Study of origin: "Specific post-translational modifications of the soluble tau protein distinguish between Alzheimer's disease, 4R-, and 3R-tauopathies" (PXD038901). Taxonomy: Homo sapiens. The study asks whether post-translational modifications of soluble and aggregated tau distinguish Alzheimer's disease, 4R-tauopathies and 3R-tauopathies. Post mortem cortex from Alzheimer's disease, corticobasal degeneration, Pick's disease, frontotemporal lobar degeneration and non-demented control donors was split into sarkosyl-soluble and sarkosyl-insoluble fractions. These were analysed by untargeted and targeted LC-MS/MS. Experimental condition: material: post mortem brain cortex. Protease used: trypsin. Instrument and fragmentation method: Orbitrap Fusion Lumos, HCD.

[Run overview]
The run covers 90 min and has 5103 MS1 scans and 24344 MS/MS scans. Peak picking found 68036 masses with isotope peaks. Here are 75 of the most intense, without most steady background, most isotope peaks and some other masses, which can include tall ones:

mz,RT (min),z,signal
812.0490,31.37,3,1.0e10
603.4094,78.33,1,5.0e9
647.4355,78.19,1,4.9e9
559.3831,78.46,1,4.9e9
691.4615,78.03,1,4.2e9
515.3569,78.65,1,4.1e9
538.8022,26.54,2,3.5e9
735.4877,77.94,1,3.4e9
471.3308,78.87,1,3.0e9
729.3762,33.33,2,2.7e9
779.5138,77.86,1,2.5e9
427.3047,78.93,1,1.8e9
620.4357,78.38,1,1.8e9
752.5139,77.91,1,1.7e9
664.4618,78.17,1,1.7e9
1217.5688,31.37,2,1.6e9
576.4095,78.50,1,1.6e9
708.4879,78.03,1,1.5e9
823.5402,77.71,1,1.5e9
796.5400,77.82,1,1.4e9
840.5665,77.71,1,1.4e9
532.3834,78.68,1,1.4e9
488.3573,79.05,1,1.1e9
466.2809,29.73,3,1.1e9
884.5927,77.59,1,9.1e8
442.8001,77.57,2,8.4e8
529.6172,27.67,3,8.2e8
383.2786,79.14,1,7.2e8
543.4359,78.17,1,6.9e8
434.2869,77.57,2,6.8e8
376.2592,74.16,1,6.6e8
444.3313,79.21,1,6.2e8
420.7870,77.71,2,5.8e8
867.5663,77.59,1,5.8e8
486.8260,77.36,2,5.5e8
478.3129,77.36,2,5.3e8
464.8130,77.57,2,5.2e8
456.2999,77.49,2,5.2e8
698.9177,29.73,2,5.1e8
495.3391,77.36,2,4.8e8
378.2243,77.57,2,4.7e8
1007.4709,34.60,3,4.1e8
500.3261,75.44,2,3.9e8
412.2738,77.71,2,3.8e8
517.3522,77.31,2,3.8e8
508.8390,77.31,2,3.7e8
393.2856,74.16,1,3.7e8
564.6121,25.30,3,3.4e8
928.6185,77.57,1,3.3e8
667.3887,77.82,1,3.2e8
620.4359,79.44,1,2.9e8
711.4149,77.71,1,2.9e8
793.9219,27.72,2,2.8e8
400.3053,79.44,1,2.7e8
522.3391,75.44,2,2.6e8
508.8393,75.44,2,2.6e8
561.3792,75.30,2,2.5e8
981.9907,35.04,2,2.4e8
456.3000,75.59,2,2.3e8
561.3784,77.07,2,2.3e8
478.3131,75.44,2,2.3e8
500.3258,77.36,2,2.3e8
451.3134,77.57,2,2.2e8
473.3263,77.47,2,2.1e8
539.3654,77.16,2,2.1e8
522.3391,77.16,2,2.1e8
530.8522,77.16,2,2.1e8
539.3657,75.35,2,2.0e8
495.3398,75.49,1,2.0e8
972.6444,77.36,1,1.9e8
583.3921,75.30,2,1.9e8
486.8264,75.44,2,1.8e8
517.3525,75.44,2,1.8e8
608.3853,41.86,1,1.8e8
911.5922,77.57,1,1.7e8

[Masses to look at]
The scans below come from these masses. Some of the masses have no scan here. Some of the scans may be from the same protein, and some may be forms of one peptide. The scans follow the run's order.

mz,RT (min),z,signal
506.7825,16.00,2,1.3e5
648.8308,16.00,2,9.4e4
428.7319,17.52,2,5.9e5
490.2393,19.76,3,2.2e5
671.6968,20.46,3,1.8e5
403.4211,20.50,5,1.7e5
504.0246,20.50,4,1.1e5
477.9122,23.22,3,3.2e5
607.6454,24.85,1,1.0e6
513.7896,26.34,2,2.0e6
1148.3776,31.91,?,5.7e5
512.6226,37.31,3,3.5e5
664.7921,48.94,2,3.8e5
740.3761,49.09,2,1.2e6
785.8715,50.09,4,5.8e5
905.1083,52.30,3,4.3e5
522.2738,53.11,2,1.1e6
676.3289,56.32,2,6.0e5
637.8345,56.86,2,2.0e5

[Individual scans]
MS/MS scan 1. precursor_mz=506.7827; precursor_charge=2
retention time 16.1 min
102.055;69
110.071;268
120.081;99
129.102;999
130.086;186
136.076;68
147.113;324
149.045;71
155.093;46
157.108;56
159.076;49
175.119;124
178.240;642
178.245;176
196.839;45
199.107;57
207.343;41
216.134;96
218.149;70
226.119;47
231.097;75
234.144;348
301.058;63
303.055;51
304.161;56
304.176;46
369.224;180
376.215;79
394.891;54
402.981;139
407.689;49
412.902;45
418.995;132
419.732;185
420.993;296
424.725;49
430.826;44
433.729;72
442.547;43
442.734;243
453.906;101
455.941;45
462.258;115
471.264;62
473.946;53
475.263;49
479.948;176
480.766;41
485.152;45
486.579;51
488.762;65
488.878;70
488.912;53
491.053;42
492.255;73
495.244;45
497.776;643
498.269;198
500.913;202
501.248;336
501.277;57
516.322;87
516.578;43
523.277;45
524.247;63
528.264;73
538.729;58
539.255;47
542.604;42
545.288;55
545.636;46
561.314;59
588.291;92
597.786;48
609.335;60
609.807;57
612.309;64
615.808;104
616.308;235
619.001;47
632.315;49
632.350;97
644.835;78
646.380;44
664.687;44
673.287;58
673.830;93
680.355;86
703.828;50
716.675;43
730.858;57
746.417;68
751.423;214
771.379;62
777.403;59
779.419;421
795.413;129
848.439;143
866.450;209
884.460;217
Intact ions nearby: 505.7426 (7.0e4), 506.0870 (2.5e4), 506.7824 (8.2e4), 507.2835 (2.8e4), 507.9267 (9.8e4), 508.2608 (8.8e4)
Top hit: RFKEAFSK (firm, 98%)
Peak annotations: 129.102: y1-18, 497.776: p-18^2, 779.419: b6, 234.144: y2, 147.113: y1, 751.423: a6, 866.450: b7, 498.269: p-17^2, 130.086: y1-17, 848.439: b7-18, 120.081: immonium F, 632.350: b5, 216.134: y2-18, 433.729: b7^2, 102.055: immonium E, 561.314: b4, 424.725: b7-18^2, 304.176: b2

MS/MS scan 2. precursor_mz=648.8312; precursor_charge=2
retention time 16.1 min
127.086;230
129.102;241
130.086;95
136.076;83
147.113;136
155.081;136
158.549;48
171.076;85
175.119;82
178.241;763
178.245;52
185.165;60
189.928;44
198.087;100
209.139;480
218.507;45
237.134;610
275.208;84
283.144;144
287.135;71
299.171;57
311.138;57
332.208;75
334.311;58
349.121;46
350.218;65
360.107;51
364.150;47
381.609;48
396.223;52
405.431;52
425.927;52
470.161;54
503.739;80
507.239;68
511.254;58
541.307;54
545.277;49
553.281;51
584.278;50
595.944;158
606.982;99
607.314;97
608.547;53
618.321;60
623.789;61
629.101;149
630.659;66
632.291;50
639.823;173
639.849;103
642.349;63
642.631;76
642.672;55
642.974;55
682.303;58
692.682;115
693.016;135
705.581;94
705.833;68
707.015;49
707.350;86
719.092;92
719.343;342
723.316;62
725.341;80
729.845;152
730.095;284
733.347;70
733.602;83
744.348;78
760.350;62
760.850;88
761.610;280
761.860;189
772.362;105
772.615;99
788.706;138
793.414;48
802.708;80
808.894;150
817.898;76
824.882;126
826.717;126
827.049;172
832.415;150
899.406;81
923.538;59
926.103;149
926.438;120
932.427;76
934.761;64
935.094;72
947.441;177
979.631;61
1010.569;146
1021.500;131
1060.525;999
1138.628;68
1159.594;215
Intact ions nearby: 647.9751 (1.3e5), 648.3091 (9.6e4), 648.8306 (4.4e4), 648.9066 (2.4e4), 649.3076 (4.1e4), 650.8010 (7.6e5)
Top hit: HVIDVDRGEEK (firm, 99%)
Peak annotations: 1060.525: y9, 237.134: b2, 209.139: a2, 129.102: y1-18, 1159.594: y10, 947.441: y8, 639.823: p-18^2, 832.415: y7, 147.113: y1, 1021.500: b9, 130.086: y1-17, 332.208: b3-18, 733.347: y6, 350.218: b3, 618.321: y5, 511.254: b9^2

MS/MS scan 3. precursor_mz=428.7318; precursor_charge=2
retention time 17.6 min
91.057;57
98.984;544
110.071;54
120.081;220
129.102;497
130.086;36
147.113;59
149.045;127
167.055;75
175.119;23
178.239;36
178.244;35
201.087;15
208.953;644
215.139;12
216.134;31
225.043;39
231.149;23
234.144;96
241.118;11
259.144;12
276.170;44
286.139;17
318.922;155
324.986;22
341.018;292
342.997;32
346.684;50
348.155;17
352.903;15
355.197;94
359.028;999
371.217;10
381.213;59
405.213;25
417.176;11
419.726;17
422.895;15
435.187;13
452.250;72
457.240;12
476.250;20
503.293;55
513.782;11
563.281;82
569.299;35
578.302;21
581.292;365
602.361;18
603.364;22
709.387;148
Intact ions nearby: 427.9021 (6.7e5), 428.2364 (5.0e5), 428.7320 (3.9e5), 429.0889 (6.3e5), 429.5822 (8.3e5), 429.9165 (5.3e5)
Compared with scan 1, this peptide measures about 156.10 Da lighter. The peaks in common include scan 1's y1 and y2. Moved by the same mass: scan 1's b4 to 405.213 (b3 here), b5 to 476.250 (b4 here).
Top hit: FKEAFSK (firm, 99%)
Peak annotations: 129.102: y1-18, 581.292: y5, 120.081: immonium F, 709.387: y6, 234.144: y2, 355.197: y6^2, 563.281: y5-18, 452.250: y4, 381.213: y3, 147.113: y1, 346.684: y6-17^2, 276.170: b2, 130.086: y1-17, 216.134: y2-18, 405.213: b3, 476.250: b4, 348.155: EAF internal, 419.726: p-18^2, 435.187: EAFS internal, 259.144: b2-17

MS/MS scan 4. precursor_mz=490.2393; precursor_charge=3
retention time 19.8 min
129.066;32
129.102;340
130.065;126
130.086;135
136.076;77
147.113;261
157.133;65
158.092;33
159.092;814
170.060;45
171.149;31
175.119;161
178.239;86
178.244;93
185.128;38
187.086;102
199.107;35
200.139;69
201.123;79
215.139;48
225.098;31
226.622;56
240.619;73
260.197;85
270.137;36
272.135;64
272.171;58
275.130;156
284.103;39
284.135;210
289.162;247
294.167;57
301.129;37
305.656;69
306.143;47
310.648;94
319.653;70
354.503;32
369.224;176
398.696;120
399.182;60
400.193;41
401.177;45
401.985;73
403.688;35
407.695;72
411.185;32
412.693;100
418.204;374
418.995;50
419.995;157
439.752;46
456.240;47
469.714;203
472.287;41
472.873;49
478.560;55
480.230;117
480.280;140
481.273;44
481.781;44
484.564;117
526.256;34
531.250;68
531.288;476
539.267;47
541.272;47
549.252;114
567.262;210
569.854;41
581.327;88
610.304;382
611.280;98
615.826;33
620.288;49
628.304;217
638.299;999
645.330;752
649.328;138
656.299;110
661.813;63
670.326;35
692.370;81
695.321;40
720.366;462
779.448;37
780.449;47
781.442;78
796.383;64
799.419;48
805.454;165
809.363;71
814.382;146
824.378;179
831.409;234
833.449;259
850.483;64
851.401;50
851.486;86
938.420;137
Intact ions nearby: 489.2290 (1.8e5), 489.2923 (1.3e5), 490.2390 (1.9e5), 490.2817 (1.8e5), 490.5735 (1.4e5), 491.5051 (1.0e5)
Top hit: RHGESAWNLENR (firm, 99%)
Peak annotations: 638.299: b6, 159.092: immonium W, 645.330: y5, 531.288: y4, 610.304: a6, 418.204: y3, 289.162: y2, 831.409: y6, 628.304: y5-17, 284.135: b5^2, 567.262: b5, 469.714: b8^2, 824.378: b7, 175.119: y1, 275.130: b5-18^2, 814.382: y6-17, 938.420: b8, 480.230: b4, 484.564: p-17^3, 549.252: b5-18, 412.693: b7^2, 310.648: b6-18^2, 240.619: b4^2, 407.695: y6-17^2, 319.653: b6^2, 272.135: y2-17, 796.383: a7, 294.167: b2, 620.288: b6-18, 539.267: a5, 401.177: y3-17, 400.193: y3-18, 301.129: WN internal, 403.688: b7-18^2, 526.256: b9^2, 158.092: y1-17

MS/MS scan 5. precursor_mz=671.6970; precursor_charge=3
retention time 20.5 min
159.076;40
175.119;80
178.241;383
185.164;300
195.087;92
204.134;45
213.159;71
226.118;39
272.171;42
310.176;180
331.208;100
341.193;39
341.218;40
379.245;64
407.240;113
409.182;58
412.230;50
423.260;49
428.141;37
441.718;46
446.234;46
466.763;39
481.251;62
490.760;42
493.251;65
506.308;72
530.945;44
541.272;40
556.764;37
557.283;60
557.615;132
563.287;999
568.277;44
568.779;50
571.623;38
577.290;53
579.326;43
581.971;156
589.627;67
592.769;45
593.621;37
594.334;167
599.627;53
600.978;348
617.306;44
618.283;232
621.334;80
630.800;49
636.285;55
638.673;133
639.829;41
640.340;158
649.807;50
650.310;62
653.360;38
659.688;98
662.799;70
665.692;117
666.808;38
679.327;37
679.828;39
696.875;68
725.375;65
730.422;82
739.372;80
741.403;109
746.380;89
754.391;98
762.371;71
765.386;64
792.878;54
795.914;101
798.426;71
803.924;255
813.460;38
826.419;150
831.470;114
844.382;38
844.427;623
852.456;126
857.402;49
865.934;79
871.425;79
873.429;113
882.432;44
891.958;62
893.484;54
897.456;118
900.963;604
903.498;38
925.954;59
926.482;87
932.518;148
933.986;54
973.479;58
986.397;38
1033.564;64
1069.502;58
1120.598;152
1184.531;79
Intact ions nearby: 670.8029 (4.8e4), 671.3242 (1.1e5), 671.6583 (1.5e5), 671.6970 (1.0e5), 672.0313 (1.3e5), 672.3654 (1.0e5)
Top hit: VIGHVDSGKSTTTGHLIYK (firm, 99%)
Peak annotations: 900.963: y17^2, 600.978: y17^3, 185.164: a2, 803.924: y15^2, 310.176: y2, 581.971: y16^3, 1120.598: y10, 932.518: y8, 638.673: y18^3, 852.456: b17^2, 665.692: p-18^3, 831.470: y7, 407.240: b4, 795.914: b16^2, 754.391: y14^2, 730.422: y6, 739.372: b15^2, 621.334: b6, 506.308: b5, 213.159: b2, 696.875: y13^2, 379.245: a4, 1033.564: y9, 765.386: b8, 891.958: y17-18^2, 409.182: GHVD internal, 933.986: b18^2, 893.484: b9, 423.260: y3, 490.760: b10^2, 466.763: y8^2, 813.460: y7-18, 653.360: y12^2

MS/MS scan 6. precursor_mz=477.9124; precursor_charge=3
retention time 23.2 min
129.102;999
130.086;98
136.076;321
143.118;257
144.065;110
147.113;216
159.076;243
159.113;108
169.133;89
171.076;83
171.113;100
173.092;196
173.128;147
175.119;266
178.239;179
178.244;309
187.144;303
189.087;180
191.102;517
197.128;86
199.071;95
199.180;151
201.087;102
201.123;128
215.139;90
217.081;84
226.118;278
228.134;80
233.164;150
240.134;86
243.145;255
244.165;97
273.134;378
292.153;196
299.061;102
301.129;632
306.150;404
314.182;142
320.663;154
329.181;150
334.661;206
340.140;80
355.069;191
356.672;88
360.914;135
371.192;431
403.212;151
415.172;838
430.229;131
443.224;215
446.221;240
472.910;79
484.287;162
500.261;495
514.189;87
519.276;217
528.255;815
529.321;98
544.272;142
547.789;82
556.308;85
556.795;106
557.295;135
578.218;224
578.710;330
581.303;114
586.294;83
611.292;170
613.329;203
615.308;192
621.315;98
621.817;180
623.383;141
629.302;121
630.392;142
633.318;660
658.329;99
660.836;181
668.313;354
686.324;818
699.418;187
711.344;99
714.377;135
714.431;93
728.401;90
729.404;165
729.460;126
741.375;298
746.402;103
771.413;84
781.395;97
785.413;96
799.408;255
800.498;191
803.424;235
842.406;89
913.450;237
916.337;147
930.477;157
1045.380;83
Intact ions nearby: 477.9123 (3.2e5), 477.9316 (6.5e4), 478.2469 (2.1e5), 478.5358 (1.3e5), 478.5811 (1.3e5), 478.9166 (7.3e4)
Top hit: HYGGLTGLNKAETA (firm, 99%)
Peak annotations: 415.172: b4, 686.324: b7, 528.255: b5, 633.318: y6, 301.129: b2, 191.102: y2, 500.261: a5, 306.150: b6-18^2, 273.134: a2, 668.313: b7-18, 136.076: immonium Y, 187.144: LT-28 internal, 143.118: GL-28 internal, 799.408: b8, 243.145: NK internal, 159.076: TG internal, 913.450: b9, 803.424: y8, 519.276: y5, 443.224: NKAE internal, 334.661: b7-18^2, 173.092: y2-18, 615.308: y6-18, 611.292: b6-18, 329.181: KAE internal, 314.182: NKA internal, 557.295: y12-18^2, 430.229: KAET internal, 629.302: b6, 556.795: b11^2, 746.402: y7, 201.087: AE internal, 171.113: GL internal, 658.329: a7, 621.315: b12^2, 781.395: b8-18, 785.413: y8-18, 215.139: LT internal, 197.128: LT-18 internal, 771.413: a8, 547.789: b11-18^2, 340.140: b3-18, 228.134: LN internal

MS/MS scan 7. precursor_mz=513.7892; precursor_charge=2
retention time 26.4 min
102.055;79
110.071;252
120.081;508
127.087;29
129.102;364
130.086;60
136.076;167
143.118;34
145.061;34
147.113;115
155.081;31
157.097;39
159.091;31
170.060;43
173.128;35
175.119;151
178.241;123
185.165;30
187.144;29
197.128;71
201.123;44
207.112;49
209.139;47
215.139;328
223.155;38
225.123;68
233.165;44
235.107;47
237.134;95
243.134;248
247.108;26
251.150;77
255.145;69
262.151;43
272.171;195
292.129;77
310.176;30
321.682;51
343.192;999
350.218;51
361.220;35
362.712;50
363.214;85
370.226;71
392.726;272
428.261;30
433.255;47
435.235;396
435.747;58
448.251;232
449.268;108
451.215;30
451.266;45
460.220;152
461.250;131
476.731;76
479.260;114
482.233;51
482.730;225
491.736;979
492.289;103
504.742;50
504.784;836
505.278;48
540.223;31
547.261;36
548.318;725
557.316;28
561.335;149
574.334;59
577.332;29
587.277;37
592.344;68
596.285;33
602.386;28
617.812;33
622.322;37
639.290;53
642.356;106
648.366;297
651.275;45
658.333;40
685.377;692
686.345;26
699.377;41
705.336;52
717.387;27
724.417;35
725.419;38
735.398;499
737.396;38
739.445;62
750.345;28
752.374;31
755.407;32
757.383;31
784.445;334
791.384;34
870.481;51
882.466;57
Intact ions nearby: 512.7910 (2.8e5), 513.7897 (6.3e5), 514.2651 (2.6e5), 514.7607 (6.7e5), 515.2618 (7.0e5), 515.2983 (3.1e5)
Top hit: ELVHLYPR (firm, 99%)
Peak annotations: 343.192: y5^2, 504.784: p-18^2, 548.318: y4, 685.377: y5, 435.235: y3, 784.445: y6, 215.139: a2, 392.726: y6^2, 110.071: immonium H, 243.134: b2, 272.171: y2, 136.076: immonium Y, 175.119: y1, 461.250: b4-18, 479.260: b4, 449.268: y7^2, 237.134: VH internal, 102.055: a1, 251.150: HL internal, 255.145: y2-17, 225.123: b2-18, 592.344: b5, 574.334: b5-18, 350.218: LVH internal, 505.278: p-17^2, 209.139: VH-28 internal, 451.266: a4, 223.155: HL-28 internal, 737.396: b6-18, 755.407: b6
Likely co-fragmented peptide: SGFSSISVSR [z=2] - 145.061: b2, 262.151: y2, 292.129: b3, 361.220: y3, 448.251: y4, 561.335: y5, 648.366: y6, 735.398: y7, 882.466: y8

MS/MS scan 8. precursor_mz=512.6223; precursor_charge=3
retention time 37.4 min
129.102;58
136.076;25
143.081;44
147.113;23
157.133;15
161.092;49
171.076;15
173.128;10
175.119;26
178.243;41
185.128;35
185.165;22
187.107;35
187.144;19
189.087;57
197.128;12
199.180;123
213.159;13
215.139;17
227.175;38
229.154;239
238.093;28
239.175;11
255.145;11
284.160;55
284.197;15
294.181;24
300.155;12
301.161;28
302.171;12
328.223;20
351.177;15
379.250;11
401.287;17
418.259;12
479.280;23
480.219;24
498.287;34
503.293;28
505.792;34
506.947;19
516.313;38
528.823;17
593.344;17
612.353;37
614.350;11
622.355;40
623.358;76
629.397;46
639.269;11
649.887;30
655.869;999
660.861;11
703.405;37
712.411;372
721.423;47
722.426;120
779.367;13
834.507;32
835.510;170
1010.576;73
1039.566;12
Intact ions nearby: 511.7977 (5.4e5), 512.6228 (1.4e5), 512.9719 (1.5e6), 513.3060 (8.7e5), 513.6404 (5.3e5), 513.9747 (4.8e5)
Top hit: [+43.0058]-GHLEIGEKLDIIR (tentative, 40%)
Peak annotations: 629.397: y5, 516.313: y4, 649.887: y11^2, 238.093: b2, 175.119: y1, 480.219: b4, 479.280: y12^3, 506.947: p-17^3, 528.823: y9^2, 593.344: y10^2, 401.287: y3, 351.177: b3, 779.367: b7, 379.250: y6^2

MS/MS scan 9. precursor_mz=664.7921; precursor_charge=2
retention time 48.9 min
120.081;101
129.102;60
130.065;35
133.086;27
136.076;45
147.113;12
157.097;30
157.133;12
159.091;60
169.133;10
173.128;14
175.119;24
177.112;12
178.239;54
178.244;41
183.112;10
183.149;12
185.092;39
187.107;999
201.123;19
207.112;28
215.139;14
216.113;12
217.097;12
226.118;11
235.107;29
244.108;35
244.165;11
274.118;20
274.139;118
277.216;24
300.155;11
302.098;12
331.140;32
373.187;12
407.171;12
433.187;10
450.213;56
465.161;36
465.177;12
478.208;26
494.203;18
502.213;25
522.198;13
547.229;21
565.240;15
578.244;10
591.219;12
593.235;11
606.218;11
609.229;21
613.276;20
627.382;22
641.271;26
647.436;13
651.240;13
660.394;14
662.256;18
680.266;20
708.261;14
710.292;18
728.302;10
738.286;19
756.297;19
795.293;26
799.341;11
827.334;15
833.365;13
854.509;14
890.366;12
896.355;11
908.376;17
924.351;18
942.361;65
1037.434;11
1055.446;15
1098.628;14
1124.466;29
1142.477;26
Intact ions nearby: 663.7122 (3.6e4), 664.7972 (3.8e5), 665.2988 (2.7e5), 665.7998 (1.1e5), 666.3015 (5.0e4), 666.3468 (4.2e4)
Top hit: FSGWYDADLSPA (firm, 99%)
Peak annotations: 187.107: y2, 274.139: y3, 120.081: immonium F, 942.361: b8, 159.091: immonium W, 450.213: a4, 136.076: immonium Y, 185.092: SP internal, 465.161: YDAD internal, 244.108: GW internal, 331.140: SGW internal, 157.097: SP-28 internal, 235.107: b2, 1124.466: b10-18, 207.112: a2, 641.271: b5, 1142.477: b10, 478.208: b4, 613.276: a5, 274.118: b3-18, 738.286: b6-18, 201.123: LS internal, 756.297: b6, 924.351: b8-18, 494.203: SGWY internal, 1055.446: b9, 827.334: b7, 173.128: LS-28 internal, 522.198: GWYD internal, 833.365: y8-18, 302.098: DAD internal, 216.113: GW-28 internal, 465.177: WYD internal, 407.171: GWY internal, 217.097: b2-18, 1037.434: b9-18, 799.341: a7, 300.155: ADL internal, 728.302: a6, 183.112: LS-18 internal

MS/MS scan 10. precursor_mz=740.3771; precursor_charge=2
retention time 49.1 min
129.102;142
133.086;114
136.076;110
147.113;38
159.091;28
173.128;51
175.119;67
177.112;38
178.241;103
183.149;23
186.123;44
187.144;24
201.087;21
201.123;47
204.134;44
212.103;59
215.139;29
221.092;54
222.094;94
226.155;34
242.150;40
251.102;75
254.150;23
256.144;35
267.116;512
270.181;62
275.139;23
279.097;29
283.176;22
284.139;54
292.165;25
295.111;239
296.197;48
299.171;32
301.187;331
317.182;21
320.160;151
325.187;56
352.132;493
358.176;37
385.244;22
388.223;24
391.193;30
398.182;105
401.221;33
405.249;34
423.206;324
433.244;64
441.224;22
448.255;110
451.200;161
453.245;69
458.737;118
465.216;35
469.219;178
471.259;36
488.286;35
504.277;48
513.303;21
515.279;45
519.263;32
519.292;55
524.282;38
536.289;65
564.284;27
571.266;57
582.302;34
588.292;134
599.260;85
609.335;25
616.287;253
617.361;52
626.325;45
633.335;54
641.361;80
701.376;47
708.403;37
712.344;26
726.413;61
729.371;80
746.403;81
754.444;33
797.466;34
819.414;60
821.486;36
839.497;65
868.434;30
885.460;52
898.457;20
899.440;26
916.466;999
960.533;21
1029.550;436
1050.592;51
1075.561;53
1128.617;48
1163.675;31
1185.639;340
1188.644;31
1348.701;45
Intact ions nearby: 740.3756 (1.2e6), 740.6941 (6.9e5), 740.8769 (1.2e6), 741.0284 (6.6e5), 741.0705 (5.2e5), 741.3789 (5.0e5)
Top hit: MYGVLPWNAFPGK (firm, 99%)
Peak annotations: 916.466: y8, 267.116: a2, 352.132: b3, 1029.550: y9, 1185.639: y11, 301.187: y3, 423.206: a4, 616.287: PWNAF internal, 295.111: b2, 469.219: PWNA internal, 451.200: b4, 320.160: YGV internal, 129.102: y1-18, 458.737: y8^2, 136.076: immonium Y, 448.255: y4, 398.182: PWN internal, 536.289: a5, 433.244: YGVL internal, 270.181: GVL internal, 819.414: y7, 519.292: y5, 284.139: PW internal, 221.092: YG internal, 633.335: y6, 1128.617: y10, 515.279: y9^2, 1348.701: y12, 204.134: y2, 186.123: y2-18, 147.113: y1, 256.144: PW-28 internal, 159.091: immonium W, 564.284: b5, 899.440: y8-17, 283.176: y3-18
Likely co-fragmented peptide: DYFEEYGKIDTIEIITDR [z=3] - 175.119: y1, 279.097: b2, 391.193: y3, 504.277: y4, 617.361: y5, 746.403: y6, 960.533: y8, 1075.561: y9, 1188.644: y10

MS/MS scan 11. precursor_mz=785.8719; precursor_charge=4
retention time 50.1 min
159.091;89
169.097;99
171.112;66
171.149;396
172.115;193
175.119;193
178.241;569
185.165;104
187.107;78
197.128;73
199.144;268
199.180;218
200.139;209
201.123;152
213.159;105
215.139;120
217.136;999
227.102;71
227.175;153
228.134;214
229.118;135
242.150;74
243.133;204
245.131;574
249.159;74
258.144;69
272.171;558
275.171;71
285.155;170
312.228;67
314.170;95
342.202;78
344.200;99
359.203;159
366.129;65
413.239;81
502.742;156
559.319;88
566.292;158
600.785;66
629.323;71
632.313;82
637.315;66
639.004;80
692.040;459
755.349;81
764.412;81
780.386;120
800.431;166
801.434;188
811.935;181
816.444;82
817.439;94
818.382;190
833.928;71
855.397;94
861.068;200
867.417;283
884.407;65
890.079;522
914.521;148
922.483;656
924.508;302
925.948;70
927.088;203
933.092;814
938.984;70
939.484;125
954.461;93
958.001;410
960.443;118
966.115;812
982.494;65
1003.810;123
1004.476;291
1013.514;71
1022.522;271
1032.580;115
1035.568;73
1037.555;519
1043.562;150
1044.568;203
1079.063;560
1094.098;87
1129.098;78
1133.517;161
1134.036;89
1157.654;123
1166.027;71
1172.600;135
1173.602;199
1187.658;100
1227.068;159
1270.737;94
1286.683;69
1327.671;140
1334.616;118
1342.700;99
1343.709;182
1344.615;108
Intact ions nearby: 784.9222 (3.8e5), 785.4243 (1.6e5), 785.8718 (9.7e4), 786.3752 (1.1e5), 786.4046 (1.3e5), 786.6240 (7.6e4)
Top hit: MLVESQGEMIDRIEYNVEHSVDYVER (firm, 99%)
Peak annotations: 217.136: a2, 933.092: y23^3, 966.115: y24^3, 245.131: b2, 890.079: y22^3, 1004.476: y8, 867.417: y7, 861.068: y21^3, 175.119: y1, 818.382: y20^3, 1133.517: y9, 1227.068: y20^2, 566.292: y4, 502.742: y8^2, 1003.810: y25^3, 780.386: y6, 1334.616: y22^2, 344.200: b3, 954.461: y15^2, 1134.036: y18^2, 755.349: y12^2, 342.202: LVE internal

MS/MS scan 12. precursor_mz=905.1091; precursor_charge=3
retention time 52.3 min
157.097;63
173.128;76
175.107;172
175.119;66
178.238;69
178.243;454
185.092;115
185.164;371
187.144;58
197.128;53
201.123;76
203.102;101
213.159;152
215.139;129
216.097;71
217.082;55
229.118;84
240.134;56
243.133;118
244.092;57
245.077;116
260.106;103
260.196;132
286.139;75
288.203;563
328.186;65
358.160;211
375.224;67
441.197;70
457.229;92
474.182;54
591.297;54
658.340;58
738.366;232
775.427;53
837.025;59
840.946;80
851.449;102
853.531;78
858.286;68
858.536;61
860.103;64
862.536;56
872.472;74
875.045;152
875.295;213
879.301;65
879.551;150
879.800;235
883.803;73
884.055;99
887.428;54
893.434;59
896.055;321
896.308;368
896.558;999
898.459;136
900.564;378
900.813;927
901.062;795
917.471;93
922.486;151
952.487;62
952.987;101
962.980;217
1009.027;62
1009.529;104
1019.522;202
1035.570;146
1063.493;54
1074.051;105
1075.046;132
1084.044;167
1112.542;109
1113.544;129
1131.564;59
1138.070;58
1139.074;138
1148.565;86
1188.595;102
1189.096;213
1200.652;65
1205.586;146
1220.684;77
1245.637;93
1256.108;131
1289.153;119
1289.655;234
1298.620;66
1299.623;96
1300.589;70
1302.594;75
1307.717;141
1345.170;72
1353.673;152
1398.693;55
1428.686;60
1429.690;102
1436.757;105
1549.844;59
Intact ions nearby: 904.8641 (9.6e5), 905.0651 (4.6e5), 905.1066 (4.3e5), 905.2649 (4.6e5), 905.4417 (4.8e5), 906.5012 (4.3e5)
Top hit: TTTNEELEDMLESGKLAIFTDDIK (firm, 99%)
Peak annotations: 738.366: y6, 962.980: y17^2, 358.160: LED internal, 1019.522: y18^2, 175.107: a2, 1084.044: y19^2, 922.486: y8, 1205.586: y21^2, 1035.570: y9, 1307.717: y12, 898.459: y16^2, 260.196: y2, 1075.046: y19-18^2, 1256.108: y22^2, 185.092: b2-18, 1112.542: b20^2, 1436.757: y13, 851.449: y7, 203.102: b2, 1148.565: y20^2, 840.946: y15^2, 1220.684: y11, 286.139: b3-18, 375.224: y3, 1549.844: y14, 591.297: y5, 474.182: TNEE internal, 775.427: y14^2

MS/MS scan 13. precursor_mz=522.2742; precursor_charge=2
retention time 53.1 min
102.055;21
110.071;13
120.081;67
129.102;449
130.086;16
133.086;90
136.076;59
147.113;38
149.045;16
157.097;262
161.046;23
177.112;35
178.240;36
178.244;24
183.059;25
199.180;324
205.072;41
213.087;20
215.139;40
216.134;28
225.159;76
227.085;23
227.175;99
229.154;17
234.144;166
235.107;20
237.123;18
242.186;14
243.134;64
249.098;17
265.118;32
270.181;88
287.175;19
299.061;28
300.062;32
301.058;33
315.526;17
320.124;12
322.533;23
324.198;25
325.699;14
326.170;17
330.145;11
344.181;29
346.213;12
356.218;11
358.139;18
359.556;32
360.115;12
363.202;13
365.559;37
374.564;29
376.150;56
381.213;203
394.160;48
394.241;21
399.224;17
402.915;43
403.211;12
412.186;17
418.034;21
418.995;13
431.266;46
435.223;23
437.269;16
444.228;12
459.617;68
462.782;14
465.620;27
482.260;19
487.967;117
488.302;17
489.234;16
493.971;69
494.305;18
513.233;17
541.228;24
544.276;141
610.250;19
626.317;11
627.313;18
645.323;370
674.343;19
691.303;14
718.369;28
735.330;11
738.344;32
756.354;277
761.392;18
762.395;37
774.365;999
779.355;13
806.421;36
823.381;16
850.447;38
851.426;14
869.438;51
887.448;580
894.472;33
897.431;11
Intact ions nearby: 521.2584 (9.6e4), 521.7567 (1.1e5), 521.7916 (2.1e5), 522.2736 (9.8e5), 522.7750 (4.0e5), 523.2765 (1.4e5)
Top hit: [+43.0058]-LIETYFSK (good, 90%)
Peak annotations: 774.365: y6, 887.448: y7, 129.102: a1, 645.323: y5, 756.354: y6-18, 157.097: b1, 381.213: y3, 234.144: y2, 544.276: y4, 270.181: b2, 120.081: immonium F, 243.134: IE internal, 136.076: immonium Y, 376.150: ETY-18 internal, 869.438: y7-18, 394.160: ETY internal, 215.139: IE-28 internal, 147.113: y1, 265.118: TY internal, 344.181: IET internal, 216.134: y2-18, 541.228: ETYF internal, 435.223: y7-18^2, 102.055: immonium E, 235.107: FS internal, 482.260: b4-18, 237.123: TY-28 internal, 627.313: y5-18, 399.224: b3, 326.170: IET-18 internal, 412.186: TYF internal, 130.086: y1-17, 242.186: a2, 363.202: y3-18, 444.228: y7^2, 897.431: b7

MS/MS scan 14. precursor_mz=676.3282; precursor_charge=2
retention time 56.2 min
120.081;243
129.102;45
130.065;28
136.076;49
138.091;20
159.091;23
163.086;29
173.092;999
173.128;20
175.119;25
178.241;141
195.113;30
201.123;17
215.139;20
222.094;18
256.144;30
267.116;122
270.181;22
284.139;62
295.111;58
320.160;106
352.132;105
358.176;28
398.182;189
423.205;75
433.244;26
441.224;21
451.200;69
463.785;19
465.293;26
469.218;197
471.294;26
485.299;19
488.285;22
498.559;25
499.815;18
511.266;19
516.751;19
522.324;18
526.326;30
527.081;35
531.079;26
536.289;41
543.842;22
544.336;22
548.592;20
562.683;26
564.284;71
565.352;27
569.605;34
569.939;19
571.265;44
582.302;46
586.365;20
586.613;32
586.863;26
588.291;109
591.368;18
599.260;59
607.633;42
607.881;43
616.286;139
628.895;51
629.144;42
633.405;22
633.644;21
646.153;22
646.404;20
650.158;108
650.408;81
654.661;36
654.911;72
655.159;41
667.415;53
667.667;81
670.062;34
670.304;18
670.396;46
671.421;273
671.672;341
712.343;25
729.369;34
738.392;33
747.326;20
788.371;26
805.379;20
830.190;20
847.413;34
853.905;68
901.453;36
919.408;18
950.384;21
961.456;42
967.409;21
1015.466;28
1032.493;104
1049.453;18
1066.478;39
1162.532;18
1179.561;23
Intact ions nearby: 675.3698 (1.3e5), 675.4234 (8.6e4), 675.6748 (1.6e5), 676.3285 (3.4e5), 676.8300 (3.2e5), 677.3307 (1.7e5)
Against scan 10, the neutral mass is about 128.10 Da lighter. The peaks in common include scan 10's b2, b3, b4 and b5. Moved by the same mass: that scan's y3 to 173.092 (y2 here), y4 to 320.160 (y3 here), y8 to 788.371 (y7 here), y9 to 901.453 (y8 here).
Top hit: MYGVLPWNAFPG (firm, 99%)
Peak annotations: 173.092: y2, 120.081: immonium F, 469.218: PWNA internal, 398.182: PWN internal, 616.286: PWNAF internal, 267.116: a2, 320.160: y3, 352.132: b3, 1032.493: b9, 423.205: a4, 564.284: b5, 451.200: b4, 295.111: b2, 136.076: immonium Y, 961.456: b8, 536.289: a5, 901.453: y8, 847.413: b7, 1015.466: b9-17, 433.244: YGVL internal, 788.371: y7, 1179.561: b10, 159.091: immonium W, 270.181: GVL internal, 511.266: LPWN internal, 1162.532: b10-17

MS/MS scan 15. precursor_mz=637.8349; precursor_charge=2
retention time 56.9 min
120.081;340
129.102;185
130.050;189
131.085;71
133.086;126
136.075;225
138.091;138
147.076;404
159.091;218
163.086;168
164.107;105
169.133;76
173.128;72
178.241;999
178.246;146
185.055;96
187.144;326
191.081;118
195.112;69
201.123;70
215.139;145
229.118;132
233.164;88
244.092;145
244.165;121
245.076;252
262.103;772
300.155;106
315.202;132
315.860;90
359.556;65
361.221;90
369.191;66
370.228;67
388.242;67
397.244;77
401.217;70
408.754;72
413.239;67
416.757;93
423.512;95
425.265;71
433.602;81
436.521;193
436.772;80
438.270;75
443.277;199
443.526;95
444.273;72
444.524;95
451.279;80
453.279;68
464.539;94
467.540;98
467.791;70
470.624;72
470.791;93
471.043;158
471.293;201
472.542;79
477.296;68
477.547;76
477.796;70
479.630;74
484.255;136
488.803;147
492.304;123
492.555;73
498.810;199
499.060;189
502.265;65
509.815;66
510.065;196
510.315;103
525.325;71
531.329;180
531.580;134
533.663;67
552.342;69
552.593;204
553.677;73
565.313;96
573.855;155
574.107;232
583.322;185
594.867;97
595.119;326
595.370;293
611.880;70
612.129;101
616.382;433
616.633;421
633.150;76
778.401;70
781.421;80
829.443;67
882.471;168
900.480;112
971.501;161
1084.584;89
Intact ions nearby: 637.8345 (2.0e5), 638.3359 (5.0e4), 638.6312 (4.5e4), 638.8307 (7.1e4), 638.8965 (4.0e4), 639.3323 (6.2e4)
Top hit: TLWTVLDAIDQ (firm, 99%)
Peak annotations: 262.103: y2, 147.076: y1, 187.144: a2, 245.076: y2-17, 159.091: immonium W, 130.050: y1-17, 583.322: b5-18, 882.471: b8-18, 215.139: b2, 244.092: y2-18, 484.255: b4-18, 900.480: b8, 300.155: LDA internal, 401.217: b3, 413.239: LDAI internal, 829.443: b7, 502.265: b4

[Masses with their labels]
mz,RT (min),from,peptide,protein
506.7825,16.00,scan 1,RFKEAFSK,AQP4
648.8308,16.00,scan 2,HVIDVDRGEEK,AQP4
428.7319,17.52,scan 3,FKEAFSK,AQP4
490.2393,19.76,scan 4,RHGESAWNLENR,PGAM1
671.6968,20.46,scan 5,VIGHVDSGKSTTTGHLIYK,EEF1A1 (or a close relative)
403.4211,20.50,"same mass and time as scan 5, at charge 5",VIGHVDSGKSTTTGHLIYK,EEF1A1 (or a close relative)
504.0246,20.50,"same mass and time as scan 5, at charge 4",VIGHVDSGKSTTTGHLIYK,EEF1A1 (or a close relative)
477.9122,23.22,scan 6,HYGGLTGLNKAETA,PGAM1 (or a close relative)
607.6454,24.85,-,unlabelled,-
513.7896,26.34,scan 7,ELVHLYPR,SARS2
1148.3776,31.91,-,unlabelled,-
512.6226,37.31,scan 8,[+43.0058]-GHLEIGEKLDIIR (only a guess),"SARS2, if the peptide is right"
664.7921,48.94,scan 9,FSGWYDADLSPA,PGAM1
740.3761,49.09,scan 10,MYGVLPWNAFPGK,PLP1
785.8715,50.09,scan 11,MLVESQGEMIDRIEYNVEHSVDYVER,STX1B
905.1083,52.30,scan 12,TTTNEELEDMLESGKLAIFTDDIK,STX1B
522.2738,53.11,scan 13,[+43.0058]-LIETYFSK,PLP1
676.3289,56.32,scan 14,MYGVLPWNAFPG,PLP1
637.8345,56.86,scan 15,TLWTVLDAIDQ,PGAM1 (or a close relative)

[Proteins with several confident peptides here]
- Scans 1, 2 and 3: 3 peptides of Aquaporin-4 (AQP4, P55087). These scans cover residues 261-268 and 300-310 of its 323 residues.
- Scans 4, 6, 9 and 15: 4 peptides of Phosphoglycerate mutase 1 (PGAM1, P18669). These scans cover residues 10-33, 66-76 and 91-104 of its 254 residues. 2 of the peptides could also come from a close relative.
- Scans 10, 13 and 14: 3 peptides of Myelin proteolipid protein (PLP1, P60201). These scans cover residues 46-53 and 206-218 of its 277 residues.
- Scans 11 and 12: 2 peptides of Syntaxin-1B (STX1B, P61266). These scans cover residues 158-181 and 220-245 of its 288 residues.